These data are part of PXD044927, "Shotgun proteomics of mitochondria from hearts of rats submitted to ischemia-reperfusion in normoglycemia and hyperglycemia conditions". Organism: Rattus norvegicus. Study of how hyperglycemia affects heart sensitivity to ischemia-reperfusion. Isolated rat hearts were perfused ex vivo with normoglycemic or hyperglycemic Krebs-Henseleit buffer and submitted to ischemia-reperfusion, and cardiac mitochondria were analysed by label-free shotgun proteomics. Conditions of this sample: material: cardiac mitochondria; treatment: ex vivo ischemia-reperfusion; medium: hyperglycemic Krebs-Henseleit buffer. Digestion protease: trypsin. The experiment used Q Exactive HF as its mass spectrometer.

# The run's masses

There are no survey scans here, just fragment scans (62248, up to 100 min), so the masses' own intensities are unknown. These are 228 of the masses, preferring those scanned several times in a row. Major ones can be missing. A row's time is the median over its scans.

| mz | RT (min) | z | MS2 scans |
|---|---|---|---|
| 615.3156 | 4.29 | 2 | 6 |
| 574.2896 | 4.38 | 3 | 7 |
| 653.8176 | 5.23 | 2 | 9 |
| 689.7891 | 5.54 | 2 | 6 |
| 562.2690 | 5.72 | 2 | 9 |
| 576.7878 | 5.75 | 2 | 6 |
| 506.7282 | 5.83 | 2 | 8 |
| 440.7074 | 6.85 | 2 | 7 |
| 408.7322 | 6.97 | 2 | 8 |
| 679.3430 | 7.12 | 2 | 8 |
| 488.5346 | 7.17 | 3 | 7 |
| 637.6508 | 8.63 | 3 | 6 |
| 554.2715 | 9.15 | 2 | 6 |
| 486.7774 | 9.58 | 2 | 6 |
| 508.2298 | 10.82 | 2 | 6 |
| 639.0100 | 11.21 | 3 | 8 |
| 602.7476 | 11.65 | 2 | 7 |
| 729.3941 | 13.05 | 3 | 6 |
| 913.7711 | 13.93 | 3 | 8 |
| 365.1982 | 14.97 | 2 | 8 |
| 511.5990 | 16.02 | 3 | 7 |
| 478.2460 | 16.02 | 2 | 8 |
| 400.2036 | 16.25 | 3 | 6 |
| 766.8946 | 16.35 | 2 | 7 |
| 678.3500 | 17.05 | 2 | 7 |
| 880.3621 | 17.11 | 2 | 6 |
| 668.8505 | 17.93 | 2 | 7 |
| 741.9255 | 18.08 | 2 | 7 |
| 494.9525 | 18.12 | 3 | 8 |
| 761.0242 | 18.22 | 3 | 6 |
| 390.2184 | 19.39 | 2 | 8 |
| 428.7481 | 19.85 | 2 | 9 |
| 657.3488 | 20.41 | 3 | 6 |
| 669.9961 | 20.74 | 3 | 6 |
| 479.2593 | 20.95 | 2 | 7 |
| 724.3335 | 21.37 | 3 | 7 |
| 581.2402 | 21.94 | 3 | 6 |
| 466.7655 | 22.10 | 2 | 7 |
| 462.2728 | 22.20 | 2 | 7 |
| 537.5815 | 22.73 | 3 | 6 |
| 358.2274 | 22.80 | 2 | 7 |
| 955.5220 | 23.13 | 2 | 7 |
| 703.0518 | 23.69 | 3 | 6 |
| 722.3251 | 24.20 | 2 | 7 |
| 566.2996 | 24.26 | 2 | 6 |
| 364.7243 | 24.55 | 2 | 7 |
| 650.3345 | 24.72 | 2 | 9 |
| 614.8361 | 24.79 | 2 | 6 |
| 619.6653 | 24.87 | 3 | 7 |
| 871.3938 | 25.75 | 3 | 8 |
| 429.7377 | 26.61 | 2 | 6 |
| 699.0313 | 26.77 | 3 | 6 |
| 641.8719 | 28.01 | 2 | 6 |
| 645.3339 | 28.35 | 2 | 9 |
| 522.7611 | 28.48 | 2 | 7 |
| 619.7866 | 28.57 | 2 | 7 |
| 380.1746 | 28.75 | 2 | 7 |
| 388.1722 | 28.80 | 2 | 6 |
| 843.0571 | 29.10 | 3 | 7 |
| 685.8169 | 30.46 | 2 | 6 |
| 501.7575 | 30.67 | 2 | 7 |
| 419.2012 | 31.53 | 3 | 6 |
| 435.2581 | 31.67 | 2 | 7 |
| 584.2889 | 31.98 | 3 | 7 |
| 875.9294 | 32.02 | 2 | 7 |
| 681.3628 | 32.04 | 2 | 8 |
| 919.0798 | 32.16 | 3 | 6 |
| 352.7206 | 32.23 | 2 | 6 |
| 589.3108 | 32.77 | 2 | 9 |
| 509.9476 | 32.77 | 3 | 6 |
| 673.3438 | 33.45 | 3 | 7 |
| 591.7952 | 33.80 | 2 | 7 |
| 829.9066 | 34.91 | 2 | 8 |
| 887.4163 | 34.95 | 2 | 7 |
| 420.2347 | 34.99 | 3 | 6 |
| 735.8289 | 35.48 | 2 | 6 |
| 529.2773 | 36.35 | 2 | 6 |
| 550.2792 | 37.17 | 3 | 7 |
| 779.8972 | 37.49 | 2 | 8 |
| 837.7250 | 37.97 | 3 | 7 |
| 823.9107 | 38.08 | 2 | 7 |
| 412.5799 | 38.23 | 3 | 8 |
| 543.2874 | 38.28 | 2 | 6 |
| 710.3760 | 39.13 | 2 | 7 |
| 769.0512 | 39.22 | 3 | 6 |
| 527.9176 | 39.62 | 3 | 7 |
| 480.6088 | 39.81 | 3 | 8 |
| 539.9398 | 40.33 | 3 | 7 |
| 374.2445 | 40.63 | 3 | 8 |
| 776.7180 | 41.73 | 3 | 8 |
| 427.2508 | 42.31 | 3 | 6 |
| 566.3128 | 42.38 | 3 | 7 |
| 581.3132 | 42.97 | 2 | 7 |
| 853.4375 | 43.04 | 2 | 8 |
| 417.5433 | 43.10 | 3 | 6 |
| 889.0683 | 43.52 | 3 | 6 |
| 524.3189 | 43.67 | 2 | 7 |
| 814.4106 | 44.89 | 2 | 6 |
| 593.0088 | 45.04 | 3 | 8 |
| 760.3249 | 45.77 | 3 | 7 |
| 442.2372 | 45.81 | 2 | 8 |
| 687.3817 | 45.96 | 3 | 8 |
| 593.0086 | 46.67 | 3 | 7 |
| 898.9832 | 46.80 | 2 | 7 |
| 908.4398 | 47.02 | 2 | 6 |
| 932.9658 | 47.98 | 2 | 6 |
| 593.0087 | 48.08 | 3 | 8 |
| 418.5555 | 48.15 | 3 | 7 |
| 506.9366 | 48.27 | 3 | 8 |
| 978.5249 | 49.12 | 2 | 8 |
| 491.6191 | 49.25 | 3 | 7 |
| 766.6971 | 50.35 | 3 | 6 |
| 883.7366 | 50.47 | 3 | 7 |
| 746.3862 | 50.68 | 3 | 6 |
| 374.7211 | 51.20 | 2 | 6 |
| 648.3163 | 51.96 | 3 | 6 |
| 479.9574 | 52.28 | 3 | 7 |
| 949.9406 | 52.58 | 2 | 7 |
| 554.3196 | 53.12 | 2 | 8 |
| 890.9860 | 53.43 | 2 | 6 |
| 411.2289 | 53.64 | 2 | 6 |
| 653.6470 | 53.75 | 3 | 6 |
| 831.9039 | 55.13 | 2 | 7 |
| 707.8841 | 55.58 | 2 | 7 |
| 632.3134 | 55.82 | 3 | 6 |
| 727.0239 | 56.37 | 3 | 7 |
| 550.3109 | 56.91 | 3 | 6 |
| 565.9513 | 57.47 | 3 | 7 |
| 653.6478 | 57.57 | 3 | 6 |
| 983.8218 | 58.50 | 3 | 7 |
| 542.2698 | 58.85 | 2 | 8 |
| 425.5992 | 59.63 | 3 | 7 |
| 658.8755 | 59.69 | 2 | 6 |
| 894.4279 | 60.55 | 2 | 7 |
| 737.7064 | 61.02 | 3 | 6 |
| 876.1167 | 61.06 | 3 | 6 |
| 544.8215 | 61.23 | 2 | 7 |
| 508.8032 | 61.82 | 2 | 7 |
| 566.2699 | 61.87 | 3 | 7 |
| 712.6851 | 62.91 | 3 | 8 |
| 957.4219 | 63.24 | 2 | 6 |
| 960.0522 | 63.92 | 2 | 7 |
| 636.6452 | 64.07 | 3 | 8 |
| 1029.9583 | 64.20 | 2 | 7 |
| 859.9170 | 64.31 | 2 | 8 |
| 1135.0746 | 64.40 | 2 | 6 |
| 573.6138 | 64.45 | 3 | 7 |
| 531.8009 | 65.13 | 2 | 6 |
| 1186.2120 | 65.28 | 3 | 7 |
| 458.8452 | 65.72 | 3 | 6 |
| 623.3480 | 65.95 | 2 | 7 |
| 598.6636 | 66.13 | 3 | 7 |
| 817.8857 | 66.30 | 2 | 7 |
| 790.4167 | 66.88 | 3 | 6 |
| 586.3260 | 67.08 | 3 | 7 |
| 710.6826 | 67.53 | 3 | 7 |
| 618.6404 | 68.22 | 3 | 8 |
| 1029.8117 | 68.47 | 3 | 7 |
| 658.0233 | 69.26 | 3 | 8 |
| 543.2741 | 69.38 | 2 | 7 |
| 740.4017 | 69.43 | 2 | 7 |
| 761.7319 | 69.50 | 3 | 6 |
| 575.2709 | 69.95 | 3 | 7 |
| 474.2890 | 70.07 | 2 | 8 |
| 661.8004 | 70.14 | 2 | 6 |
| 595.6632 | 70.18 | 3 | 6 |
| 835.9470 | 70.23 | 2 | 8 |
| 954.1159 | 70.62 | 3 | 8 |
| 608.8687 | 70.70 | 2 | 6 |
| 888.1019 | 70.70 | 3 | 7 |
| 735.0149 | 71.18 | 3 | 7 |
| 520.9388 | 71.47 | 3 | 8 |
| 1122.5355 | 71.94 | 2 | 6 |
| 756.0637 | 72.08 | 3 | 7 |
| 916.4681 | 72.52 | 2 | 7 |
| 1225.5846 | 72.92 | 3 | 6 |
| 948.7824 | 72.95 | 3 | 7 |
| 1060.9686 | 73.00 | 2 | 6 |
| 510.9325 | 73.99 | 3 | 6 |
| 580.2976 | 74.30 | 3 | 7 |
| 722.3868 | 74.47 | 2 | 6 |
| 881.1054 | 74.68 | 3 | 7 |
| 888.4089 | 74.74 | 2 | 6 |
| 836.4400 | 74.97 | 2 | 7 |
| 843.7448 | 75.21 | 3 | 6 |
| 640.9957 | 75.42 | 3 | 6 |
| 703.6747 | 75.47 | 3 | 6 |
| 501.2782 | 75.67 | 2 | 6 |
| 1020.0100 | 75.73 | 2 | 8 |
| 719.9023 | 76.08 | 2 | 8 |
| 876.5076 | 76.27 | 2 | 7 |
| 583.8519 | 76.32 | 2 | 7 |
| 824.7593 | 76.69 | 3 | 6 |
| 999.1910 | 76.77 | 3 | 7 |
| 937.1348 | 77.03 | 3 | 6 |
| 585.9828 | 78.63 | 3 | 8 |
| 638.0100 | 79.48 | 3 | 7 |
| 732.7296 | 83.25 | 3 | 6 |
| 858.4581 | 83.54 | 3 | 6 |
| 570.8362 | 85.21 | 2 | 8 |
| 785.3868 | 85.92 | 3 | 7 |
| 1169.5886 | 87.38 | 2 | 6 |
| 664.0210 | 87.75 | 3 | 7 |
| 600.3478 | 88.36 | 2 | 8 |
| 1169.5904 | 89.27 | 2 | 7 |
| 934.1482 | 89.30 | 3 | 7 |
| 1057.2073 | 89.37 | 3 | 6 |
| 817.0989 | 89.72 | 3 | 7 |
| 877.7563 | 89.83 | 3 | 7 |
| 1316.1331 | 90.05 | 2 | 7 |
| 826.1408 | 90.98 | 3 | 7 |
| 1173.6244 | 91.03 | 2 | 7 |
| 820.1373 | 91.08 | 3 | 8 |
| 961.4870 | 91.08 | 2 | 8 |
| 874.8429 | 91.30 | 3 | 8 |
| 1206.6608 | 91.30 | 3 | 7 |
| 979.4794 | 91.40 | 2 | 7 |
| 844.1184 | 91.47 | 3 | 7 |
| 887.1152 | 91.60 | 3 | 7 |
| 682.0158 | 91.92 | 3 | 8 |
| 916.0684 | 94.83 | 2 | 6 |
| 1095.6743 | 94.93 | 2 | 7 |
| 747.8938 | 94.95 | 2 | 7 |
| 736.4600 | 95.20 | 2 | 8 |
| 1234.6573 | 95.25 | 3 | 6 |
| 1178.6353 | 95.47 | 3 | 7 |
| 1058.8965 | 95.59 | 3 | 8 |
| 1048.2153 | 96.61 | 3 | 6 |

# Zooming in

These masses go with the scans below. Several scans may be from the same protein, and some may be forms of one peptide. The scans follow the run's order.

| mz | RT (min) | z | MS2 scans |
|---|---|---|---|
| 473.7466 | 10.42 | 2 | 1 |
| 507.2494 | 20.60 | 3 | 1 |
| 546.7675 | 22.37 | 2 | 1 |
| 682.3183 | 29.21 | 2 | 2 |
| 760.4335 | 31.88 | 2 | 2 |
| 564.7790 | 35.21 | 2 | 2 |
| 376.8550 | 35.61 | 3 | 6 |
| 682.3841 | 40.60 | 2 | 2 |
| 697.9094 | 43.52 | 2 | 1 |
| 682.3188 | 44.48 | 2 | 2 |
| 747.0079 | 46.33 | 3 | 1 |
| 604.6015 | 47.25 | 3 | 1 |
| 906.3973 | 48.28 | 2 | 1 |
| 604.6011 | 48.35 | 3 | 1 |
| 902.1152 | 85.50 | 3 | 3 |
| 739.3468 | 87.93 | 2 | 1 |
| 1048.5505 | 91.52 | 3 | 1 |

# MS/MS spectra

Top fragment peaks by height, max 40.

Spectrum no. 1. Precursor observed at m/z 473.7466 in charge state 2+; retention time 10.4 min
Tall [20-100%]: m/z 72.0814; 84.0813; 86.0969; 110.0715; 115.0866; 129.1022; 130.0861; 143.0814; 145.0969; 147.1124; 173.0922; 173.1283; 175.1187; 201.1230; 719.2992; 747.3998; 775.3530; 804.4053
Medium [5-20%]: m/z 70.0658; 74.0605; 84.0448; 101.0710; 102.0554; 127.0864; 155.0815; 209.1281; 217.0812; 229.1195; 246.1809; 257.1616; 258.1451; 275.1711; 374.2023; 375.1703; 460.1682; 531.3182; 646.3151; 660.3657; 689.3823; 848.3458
Top candidate: AADTNEVVK (confidence 0.99)
Interpreted peaks: Imm-V at 72.0814, Imm-T at 74.0605, Imm-E-18 at 84.0448, Imm-K-17 at 84.0813, Imm-E at 102.0554, a2 at 115.0866, y1-18 at 129.1022, y1-17 at 130.0861, b2 at 143.0814, y1 at 147.1124, y2 at 246.1809, int. DTNE at 460.1682, y6 at 689.3823, y7 at 804.4053

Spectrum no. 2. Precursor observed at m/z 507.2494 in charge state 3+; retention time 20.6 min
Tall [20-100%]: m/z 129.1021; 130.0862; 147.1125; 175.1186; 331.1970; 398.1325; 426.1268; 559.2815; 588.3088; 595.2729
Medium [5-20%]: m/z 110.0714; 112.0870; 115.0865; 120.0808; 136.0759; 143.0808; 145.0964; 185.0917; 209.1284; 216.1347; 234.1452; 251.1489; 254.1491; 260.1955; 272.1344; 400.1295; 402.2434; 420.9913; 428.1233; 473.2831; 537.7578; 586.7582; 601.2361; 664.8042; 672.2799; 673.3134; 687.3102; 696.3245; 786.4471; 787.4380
Top candidate: RC[Nethylmaleimide]SEAFVRDPSK (confidence 0.99)
Interpreted peaks: Imm-R-17 at 112.0870, Imm-F at 120.0808, y1-18 at 129.1021, y1-17 at 130.0862, y1 at 147.1125, int. PS at 185.0917, y2-18 at 216.1347, y2 at 234.1452, int. RD at 272.1344, y3 at 331.1970, b8(2+) at 537.7578, y10-18(2+) at 559.2815, b9-17(2+) at 586.7582, b9(2+) at 595.2729, b4 at 601.2361, b5 at 672.2799, y11-18(2+) at 673.3134, b11(2+) at 687.3102

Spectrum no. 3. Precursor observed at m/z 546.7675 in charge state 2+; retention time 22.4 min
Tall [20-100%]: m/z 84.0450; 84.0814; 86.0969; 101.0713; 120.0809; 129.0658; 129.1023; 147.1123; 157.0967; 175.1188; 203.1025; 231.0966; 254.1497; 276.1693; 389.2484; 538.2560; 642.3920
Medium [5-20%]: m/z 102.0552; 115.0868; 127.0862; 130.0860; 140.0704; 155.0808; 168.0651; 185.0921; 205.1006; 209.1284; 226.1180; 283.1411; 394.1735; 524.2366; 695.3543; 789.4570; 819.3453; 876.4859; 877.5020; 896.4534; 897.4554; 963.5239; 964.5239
Top candidate: RC[Nethylmaleimide]SEAFVR (confidence 0.90)
Interpreted peaks: Imm-E-18 at 84.0450, Imm-E at 102.0552, Imm-F at 120.0809, y1 at 175.1188, precursor-17(2+) at 538.2560, b6 at 819.3453

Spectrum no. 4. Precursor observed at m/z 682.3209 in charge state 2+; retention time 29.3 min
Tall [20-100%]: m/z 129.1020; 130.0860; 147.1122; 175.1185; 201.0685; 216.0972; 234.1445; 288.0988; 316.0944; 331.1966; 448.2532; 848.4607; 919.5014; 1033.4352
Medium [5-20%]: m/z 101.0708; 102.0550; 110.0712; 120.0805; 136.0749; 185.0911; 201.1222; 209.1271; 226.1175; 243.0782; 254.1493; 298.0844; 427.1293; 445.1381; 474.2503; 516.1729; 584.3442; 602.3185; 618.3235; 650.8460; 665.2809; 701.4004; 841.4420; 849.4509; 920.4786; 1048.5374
Relative to scan 2, this peptide measures about 156.10 Da lighter. The peaks in common include that scan's y1, y2 and y3. Moved by the same mass: scan 2's b4 to 445.1381 (b3 here), b5 to 516.1729 (b4 here).
Top candidate: C[Nethylmaleimide]SEAFVRDPSK (confidence 0.99)
Interpreted peaks: Imm-E at 102.0550, Imm-F at 120.0805, y1-18 at 129.1020, y1-17 at 130.0860, y1 at 147.1122, int. PS at 185.0911, a1 at 201.0685, y2 at 234.1445, a2 at 288.0988, b2-18 at 298.0844, b2 at 316.0944, y3 at 331.1966, b3-18 at 427.1293, b3 at 445.1381, b4 at 516.1729, y5 at 602.3185, y6 at 701.4004, y7 at 848.4607, y8 at 919.5014, b8 at 1033.4352, y9 at 1048.5374

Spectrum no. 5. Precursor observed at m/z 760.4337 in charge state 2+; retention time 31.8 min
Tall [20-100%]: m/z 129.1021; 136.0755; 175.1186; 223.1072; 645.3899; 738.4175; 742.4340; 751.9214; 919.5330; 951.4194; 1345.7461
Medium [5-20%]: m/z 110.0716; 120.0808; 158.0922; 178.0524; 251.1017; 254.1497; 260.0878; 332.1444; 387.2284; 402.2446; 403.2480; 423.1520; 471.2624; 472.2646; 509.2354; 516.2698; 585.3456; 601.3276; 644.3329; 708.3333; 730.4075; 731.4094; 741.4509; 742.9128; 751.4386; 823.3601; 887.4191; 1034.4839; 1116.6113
Top candidate: TETIRPASIFTKR (confidence 0.99)
Interpreted peaks: Imm-F at 120.0808, y1-17 at 158.0922, y1 at 175.1186, b3 at 332.1444, y3-17 at 387.2284, b5 at 601.3276, y11(2+) at 645.3899, y6 at 751.4386, precursor-17(2+) at 751.9214, y8 at 919.5330, b10 at 1116.6113, b12 at 1345.7461
Likely co-fragmented peptide: YSGDFGADAQGAM[Oxidation]SK (2+, m/z 760.82): b2 at 251.1017, b4 at 423.1520, y5 at 509.2354, y7 at 708.3333, y8 at 823.3601, y10 at 951.4194

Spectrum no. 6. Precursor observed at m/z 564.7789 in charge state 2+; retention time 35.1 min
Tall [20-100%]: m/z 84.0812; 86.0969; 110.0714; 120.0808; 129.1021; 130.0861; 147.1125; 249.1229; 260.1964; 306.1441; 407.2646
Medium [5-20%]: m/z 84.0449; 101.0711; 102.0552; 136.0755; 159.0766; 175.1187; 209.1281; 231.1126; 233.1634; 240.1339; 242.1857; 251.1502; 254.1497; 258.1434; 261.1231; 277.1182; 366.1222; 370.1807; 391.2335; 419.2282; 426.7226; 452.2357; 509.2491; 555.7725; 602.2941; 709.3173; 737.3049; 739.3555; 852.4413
Top candidate: EFLHC[Nethylmaleimide]VQK (confidence 0.99)
Interpreted peaks: Imm-E-18 at 84.0449, Imm-K-17 at 84.0812, Imm-L/I at 86.0969, Imm-Q at 101.0711, a1 at 102.0552, Imm-H at 110.0714, Imm-F at 120.0808, y1-18 at 129.1021, y1-17 at 130.0861, y1 at 147.1125, a2 at 249.1229, int. LH at 251.1502, y2-17 at 258.1434, b2 at 277.1182, int. HC[Nethylmaleimide] at 366.1222, y5(2+) at 370.1807, y6(2+) at 426.7226, b4-18 at 509.2491, precursor-18(2+) at 555.7725, y4 at 602.2941, b5-18 at 737.3049, y5 at 739.3555, y6 at 852.4413

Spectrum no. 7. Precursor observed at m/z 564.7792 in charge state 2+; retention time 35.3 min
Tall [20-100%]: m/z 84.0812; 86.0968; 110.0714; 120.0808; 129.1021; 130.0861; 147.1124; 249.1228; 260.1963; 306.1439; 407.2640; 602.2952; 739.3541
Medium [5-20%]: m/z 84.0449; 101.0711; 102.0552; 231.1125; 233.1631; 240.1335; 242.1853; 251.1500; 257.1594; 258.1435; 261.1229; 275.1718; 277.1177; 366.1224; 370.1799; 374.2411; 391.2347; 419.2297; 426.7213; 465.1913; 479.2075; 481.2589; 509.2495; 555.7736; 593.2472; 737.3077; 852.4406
Same precursor as scan 6 and at about the same time. Recurring here: that scan's b2, y1, y4, y5, y5(2+), y6 and y6(2+).
Top candidate: EFLHC[Nethylmaleimide]VQK (confidence 0.99)
Interpreted peaks: Imm-E-18 at 84.0449, Imm-K-17 at 84.0812, Imm-L/I at 86.0968, Imm-Q at 101.0711, a1 at 102.0552, Imm-H at 110.0714, Imm-F at 120.0808, y1-18 at 129.1021, y1-17 at 130.0861, y1 at 147.1124, a2 at 249.1228, int. LH at 251.1500, y2-18 at 257.1594, y2-17 at 258.1435, y2 at 275.1718, b2 at 277.1177, int. HC[Nethylmaleimide] at 366.1224, y5(2+) at 370.1799, y3 at 374.2411, y6(2+) at 426.7213, int. HC[Nethylmaleimide]V at 465.1913, int. LHC[Nethylmaleimide] at 479.2075, b4-18 at 509.2495, precursor-18(2+) at 555.7736, int. HC[Nethylmaleimide]VQ at 593.2472, y4 at 602.2952, b5-18 at 737.3077, y5 at 739.3541, y6 at 852.4406

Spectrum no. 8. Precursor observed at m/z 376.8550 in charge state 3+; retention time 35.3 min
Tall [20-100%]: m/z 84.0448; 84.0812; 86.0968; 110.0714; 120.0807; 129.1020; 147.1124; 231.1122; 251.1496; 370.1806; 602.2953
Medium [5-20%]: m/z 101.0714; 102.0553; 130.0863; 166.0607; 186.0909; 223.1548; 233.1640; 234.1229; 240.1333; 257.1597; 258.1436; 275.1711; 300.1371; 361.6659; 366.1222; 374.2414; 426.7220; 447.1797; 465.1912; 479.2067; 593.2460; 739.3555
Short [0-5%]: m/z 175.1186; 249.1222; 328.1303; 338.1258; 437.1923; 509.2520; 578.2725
The same neutral mass as scan 6, in a different charge state and at about the same time. Shared peaks include scan 6's y1, y4, y5, y5(2+) and y6(2+).
Top candidate: EFLHC[Nethylmaleimide]VQK (confidence 0.99)
Interpreted peaks: Imm-E-18 at 84.0448, Imm-K-17 at 84.0812, Imm-L/I at 86.0968, Imm-Q at 101.0714, a1 at 102.0553, Imm-H at 110.0714, Imm-F at 120.0807, y1-18 at 129.1020, y1-17 at 130.0863, y1 at 147.1124, int. LH-28 at 223.1548, a2 at 249.1222, int. LH at 251.1496, y2-18 at 257.1597, y2-17 at 258.1436, y2 at 275.1711, int. C[Nethylmaleimide]V-28 at 300.1371, int. C[Nethylmaleimide]V at 328.1303, int. HC[Nethylmaleimide]-28 at 338.1258, y5-17(2+) at 361.6659, int. HC[Nethylmaleimide] at 366.1222, y5(2+) at 370.1806, y3 at 374.2414, y6(2+) at 426.7220, int. HC[Nethylmaleimide]V at 465.1912, int. LHC[Nethylmaleimide] at 479.2067, b4-18 at 509.2520, int. LHC[Nethylmaleimide]V at 578.2725, int. HC[Nethylmaleimide]VQ at 593.2460, y4 at 602.2953, y5 at 739.3555

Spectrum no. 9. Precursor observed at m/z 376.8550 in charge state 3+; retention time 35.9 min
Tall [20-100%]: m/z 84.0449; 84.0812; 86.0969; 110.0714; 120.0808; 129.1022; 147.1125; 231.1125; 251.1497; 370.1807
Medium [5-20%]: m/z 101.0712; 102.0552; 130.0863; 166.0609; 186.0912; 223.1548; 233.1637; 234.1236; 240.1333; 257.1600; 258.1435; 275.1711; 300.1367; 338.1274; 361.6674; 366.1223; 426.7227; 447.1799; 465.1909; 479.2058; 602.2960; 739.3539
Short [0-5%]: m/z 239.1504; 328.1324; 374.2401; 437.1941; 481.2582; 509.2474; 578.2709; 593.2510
Same precursor as scan 8. Shared peaks include scan 8's y1, y2, y3, y4, y5, y5(2+) and y6(2+).
Top candidate: EFLHC[Nethylmaleimide]VQK (confidence 0.99)
Interpreted peaks: Imm-E-18 at 84.0449, Imm-K-17 at 84.0812, Imm-L/I at 86.0969, Imm-Q at 101.0712, a1 at 102.0552, Imm-H at 110.0714, Imm-F at 120.0808, y1-18 at 129.1022, y1-17 at 130.0863, y1 at 147.1125, int. LH-28 at 223.1548, int. LH at 251.1497, y2-18 at 257.1600, y2-17 at 258.1435, y2 at 275.1711, int. C[Nethylmaleimide]V-28 at 300.1367, int. C[Nethylmaleimide]V at 328.1324, int. HC[Nethylmaleimide]-28 at 338.1274, y5-17(2+) at 361.6674, int. HC[Nethylmaleimide] at 366.1223, y5(2+) at 370.1807, y3 at 374.2401, y6(2+) at 426.7227, int. HC[Nethylmaleimide]V at 465.1909, int. LHC[Nethylmaleimide] at 479.2058, b4-18 at 509.2474, int. LHC[Nethylmaleimide]V at 578.2709, int. HC[Nethylmaleimide]VQ at 593.2510, y4 at 602.2960, y5 at 739.3539

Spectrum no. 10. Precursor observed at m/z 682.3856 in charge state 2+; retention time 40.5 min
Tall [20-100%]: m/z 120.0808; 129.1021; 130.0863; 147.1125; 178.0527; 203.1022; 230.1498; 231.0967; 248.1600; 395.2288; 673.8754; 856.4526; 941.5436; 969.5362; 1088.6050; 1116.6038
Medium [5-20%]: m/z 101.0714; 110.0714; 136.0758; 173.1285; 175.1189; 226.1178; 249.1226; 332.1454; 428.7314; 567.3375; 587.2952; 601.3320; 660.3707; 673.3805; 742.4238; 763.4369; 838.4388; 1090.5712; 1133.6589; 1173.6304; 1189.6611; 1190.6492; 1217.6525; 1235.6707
Compared with scan 5, the neutral mass is about 156.10 Da lighter. The peaks in common include scan 5's b3, b5 and b10. Shifted by that mass, divided by the ion's charge: that scan's y8 to 763.4369 (y7 here), y11(2+) to 567.3375 (y10(2+) here).
Top candidate: TETIRPASIFTK (confidence 0.99)
Interpreted peaks: Imm-F at 120.0808, y1-18 at 129.1021, y1-17 at 130.0863, y1 at 147.1125, a2 at 203.1022, y2-18 at 230.1498, b2 at 231.0967, y2 at 248.1600, int. FT at 249.1226, b3 at 332.1454, y3 at 395.2288, b8(2+) at 428.7314, y10(2+) at 567.3375, b5 at 601.3320, precursor-18(2+) at 673.3805, precursor-17(2+) at 673.8754, y7 at 763.4369, b8-18 at 838.4388, b8 at 856.4526, a9 at 941.5436, b9 at 969.5362, a10 at 1088.6050, b10 at 1116.6038, y10 at 1133.6589, a11 at 1189.6611, b11 at 1217.6525

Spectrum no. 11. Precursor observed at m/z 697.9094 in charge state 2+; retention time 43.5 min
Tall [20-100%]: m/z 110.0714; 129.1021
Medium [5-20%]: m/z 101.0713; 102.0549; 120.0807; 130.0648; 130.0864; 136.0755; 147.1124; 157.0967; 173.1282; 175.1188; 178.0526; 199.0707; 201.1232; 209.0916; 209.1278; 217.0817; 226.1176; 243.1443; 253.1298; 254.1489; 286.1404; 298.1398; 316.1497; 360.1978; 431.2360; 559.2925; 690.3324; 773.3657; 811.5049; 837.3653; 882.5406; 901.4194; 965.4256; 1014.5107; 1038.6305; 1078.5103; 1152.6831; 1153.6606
Top candidate: NKNGVAPIIDVVR (confidence 0.90)
Interpreted peaks: y1 at 175.1188, b2-17 at 226.1176, b2 at 243.1443, y7 at 811.5049, y8 at 882.5406, y10 at 1038.6305, y11 at 1152.6831

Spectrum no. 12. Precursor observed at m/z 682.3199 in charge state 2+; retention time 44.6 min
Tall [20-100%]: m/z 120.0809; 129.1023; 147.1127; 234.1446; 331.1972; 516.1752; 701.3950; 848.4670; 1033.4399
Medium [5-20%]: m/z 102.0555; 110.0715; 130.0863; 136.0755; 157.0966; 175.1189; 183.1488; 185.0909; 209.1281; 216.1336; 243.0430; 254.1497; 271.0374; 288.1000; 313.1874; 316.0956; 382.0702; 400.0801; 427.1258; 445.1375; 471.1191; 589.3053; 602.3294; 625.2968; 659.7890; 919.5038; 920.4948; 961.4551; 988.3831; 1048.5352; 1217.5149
The same precursor as scan 4, but 15 min later. Recurring here: scan 4's y1, y2, y3, y5, y6, y7, y8 and y9.
Top candidate: C[Nethylmaleimide]SEAFVRDPSK (confidence 0.99)
Interpreted peaks: Imm-E at 102.0555, Imm-F at 120.0809, y1-18 at 129.1023, y1-17 at 130.0863, y1 at 147.1127, int. PS-28 at 157.0966, int. PS at 185.0909, y2-18 at 216.1336, y2 at 234.1446, a2 at 288.1000, y3-18 at 313.1874, b2 at 316.0956, y3 at 331.1972, b3-18 at 427.1258, b3 at 445.1375, b4 at 516.1752, y5 at 602.3294, y6 at 701.3950, y7 at 848.4670, y8 at 919.5038, b8 at 1033.4399, y9 at 1048.5352, b10 at 1217.5149

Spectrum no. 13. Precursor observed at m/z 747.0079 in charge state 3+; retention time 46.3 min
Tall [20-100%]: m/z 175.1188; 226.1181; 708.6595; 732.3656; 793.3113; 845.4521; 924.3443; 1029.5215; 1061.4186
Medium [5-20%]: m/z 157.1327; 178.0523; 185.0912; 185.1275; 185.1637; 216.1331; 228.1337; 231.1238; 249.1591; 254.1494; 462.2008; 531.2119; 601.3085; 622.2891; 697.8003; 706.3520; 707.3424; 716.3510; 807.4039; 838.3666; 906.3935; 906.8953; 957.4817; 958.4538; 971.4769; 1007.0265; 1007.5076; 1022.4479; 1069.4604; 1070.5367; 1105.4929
Top candidate: DPSKHSVGELQHMMAEC[Nethylmaleimide]SK (confidence 0.90)
Interpreted peaks: a2 at 185.0912, y2-18 at 216.1331, y3 at 462.2008, y8(2+) at 531.2119, y18(3+) at 708.6595, y6 at 793.3113, y15(2+) at 906.3935, y15(2+) M+1 at 906.8953, y8 at 1061.4186

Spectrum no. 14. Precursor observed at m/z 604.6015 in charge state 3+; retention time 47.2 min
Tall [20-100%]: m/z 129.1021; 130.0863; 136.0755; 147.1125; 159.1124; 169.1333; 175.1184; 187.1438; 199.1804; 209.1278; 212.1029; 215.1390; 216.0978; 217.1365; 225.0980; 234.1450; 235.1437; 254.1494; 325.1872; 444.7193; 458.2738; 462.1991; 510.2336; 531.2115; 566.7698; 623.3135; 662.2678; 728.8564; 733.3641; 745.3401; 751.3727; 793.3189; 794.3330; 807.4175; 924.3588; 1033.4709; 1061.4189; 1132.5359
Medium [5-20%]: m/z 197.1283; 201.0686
Compared with scan 13, this peptide measures about 427.22 Da lighter. The peaks in common include scan 13's y3, y6, y8 and y8(2+).
Top candidate: HSVGELQHMMAEC[Nethylmaleimide]SK (confidence 0.99)
Interpreted peaks: y1-18 at 129.1021, y1-17 at 130.0863, y1 at 147.1125, b2 at 225.0980, y2 at 234.1450, b8(2+) at 444.7193, y3 at 462.1991, b5 at 510.2336, y8(2+) at 531.2115, b6 at 623.3135, b7-18 at 733.3641, b7 at 751.3727, y6 at 793.3189, y7 at 924.3588, y8 at 1061.4189

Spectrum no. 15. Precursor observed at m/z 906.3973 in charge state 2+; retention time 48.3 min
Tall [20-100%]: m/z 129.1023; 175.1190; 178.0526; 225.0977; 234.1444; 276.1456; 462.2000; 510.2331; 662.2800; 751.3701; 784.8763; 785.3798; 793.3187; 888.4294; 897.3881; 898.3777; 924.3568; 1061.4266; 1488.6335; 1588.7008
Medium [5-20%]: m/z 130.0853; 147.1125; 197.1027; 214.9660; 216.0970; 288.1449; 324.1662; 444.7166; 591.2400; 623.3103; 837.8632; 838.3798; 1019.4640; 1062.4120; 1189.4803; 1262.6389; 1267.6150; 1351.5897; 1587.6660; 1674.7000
Same neutral mass as scan 14, in a different charge state. The peaks in common include that scan's b7, b8(2+), y1, y2, y3, y6, y7 and y8.
Top candidate: HSVGELQHMMAEC[Nethylmaleimide]SK (confidence 0.99)
Interpreted peaks: y1-18 at 129.1023, y1-17 at 130.0853, y1 at 147.1125, a2 at 197.1027, b2 at 225.0977, y2 at 234.1444, b3 at 324.1662, b8(2+) at 444.7166, y3 at 462.2000, b5 at 510.2331, y4 at 591.2400, b6 at 623.3103, y5 at 662.2800, b7 at 751.3701, y6 at 793.3187, y14(2+) at 837.8632, b8 at 888.4294, precursor-18(2+) at 897.3881, y7 at 924.3568, b9 at 1019.4640, y8 at 1061.4266, y9 at 1189.4803, y12 at 1488.6335, y14 at 1674.7000

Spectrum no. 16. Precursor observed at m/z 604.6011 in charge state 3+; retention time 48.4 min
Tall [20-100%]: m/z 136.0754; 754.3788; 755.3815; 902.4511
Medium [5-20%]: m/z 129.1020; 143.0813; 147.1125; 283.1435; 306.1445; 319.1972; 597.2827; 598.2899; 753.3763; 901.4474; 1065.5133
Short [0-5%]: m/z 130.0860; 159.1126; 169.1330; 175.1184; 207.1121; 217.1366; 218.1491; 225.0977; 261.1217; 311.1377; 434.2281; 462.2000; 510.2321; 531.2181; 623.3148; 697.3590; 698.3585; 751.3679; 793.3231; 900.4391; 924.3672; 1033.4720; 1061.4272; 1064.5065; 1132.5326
The same precursor as scan 14. Shared peaks include scan 14's b6, b7, y1, y3, y6, y7, y8 and y8(2+).
Top candidate: HSVGELQHMMAEC[Nethylmaleimide]SK (confidence 0.90)
Interpreted peaks: y1-18 at 129.1020, y1-17 at 130.0860, y1 at 147.1125, b2 at 225.0977, y3 at 462.2000, b5 at 510.2321, y8(2+) at 531.2181, b6 at 623.3148, b7 at 751.3679, y6 at 793.3231, y7 at 924.3672, y8 at 1061.4272
Likely co-fragmented peptide: AAYFGVYDTAK (2+, m/z 603.29): b2 at 143.0813, y2 at 218.1491, b3 at 306.1445, y3 at 319.1972, y4 at 434.2281, y7 at 753.3763

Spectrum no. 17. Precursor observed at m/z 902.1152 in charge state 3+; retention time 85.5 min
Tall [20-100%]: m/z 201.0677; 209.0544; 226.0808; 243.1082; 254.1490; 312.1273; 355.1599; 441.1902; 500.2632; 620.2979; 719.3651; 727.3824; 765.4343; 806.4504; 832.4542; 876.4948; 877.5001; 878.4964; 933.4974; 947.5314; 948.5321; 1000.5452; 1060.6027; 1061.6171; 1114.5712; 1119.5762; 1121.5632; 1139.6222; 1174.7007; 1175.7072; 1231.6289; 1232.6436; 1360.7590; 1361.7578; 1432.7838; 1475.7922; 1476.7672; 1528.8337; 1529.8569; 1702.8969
Top candidate: NQSFC[Nethylmaleimide]PTVNLDKLWTLVSEQTR (confidence 0.99)
Interpreted peaks: b2-17 at 226.0808, b2 at 243.1082, b3-18 at 312.1273, y5 at 620.2979, y6 at 719.3651, y7 at 832.4542, y8 at 933.4974, y17(2+) at 1000.5452, y18(2+) at 1114.5712, y9 at 1119.5762, y20(2+) at 1231.6289, y10 at 1232.6436, y11 at 1360.7590, y11 M+1 at 1361.7578, y12 at 1475.7922, y14 at 1702.8969

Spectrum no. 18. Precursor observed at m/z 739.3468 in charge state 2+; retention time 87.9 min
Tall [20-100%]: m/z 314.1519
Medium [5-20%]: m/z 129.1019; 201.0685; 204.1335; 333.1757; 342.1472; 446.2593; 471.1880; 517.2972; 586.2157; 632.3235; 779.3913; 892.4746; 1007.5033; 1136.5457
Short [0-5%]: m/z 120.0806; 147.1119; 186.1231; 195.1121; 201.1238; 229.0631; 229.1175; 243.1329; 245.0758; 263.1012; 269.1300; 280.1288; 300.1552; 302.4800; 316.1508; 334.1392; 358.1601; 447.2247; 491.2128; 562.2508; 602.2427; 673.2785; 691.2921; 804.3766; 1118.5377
Top candidate: C[Nethylmaleimide]LEDIFDALEGK (confidence 0.99)
Interpreted peaks: Imm-F at 120.0806, y1-18 at 129.1019, y1 at 147.1119, y2-18 at 186.1231, a1 at 201.0685, int. DI-28 at 201.1238, y2 at 204.1335, int. DI at 229.1175, int. LE at 243.1329, int. ED at 245.0758, int. FD at 263.1012, int. DAL at 300.1552, a2 at 314.1519, y3-17 at 316.1508, y3 at 333.1757, int. FDA at 334.1392, b2 at 342.1472, int. LED at 358.1601, y4 at 446.2593, int. IFDA at 447.2247, b3 at 471.1880, int. DIFD at 491.2128, y5 at 517.2972, b4 at 586.2157, y6 at 632.3235, y7 at 779.3913, y8 at 892.4746, y9 at 1007.5033, y10-18 at 1118.5377, y10 at 1136.5457

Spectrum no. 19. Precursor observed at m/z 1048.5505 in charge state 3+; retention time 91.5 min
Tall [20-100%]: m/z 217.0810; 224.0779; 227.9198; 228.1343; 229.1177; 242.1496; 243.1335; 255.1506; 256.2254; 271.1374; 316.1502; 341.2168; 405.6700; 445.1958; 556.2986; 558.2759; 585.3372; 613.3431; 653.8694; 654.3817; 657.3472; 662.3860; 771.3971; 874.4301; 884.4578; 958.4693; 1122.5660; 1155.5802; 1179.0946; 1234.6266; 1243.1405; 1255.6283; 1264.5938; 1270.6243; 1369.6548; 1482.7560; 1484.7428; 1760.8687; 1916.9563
Top candidate: no confident match

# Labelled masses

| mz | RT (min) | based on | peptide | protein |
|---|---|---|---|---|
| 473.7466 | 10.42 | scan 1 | AADTNEVVK | Inpp5a |
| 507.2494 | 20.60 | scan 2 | RC[Nethylmaleimide]SEAFVRDPSK | Cpt2 |
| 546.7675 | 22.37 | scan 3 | RC[Nethylmaleimide]SEAFVR | Cpt2 |
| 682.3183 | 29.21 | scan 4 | C[Nethylmaleimide]SEAFVRDPSK | Cpt2 |
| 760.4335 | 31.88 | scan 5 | TETIRPASIFTKR | Cpt2 |
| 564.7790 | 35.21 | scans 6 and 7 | EFLHC[Nethylmaleimide]VQK | Cpt2 |
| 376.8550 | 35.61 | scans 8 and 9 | EFLHC[Nethylmaleimide]VQK | Cpt2 |
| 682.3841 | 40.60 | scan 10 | TETIRPASIFTK | Cpt2 |
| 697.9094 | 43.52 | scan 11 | NKNGVAPIIDVVR | Rpl27a |
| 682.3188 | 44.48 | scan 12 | C[Nethylmaleimide]SEAFVRDPSK | Cpt2 |
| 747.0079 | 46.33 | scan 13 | DPSKHSVGELQHMMAEC[Nethylmaleimide]SK | Cpt2 |
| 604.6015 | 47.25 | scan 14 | HSVGELQHMMAEC[Nethylmaleimide]SK | Cpt2 |
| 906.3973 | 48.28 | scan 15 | HSVGELQHMMAEC[Nethylmaleimide]SK | Cpt2 |
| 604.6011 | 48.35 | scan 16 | HSVGELQHMMAEC[Nethylmaleimide]SK | Cpt2 |
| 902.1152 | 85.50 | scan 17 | NQSFC[Nethylmaleimide]PTVNLDKLWTLVSEQTR | Rpl27a |
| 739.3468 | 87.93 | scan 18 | C[Nethylmaleimide]LEDIFDALEGK | Cpt2 |
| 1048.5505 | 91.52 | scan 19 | unknown | - |

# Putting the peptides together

- Scans 2, 3, 4, 5, 6, 7, 8, 9, 10, 12, 13, 14, 15, 16 and 18: 9 peptides of Carnitine O-palmitoyltransferase 2, mitochondrial (Cpt2, P18886). These scans cover residues 499-537 and 635-654 of its 658 residues.
- Scans 11 and 17: 2 peptides of Large ribosomal subunit protein uL15 (Rpl27a, P18445). These scans cover residues 66-87 and 93-105 of its 148 residues.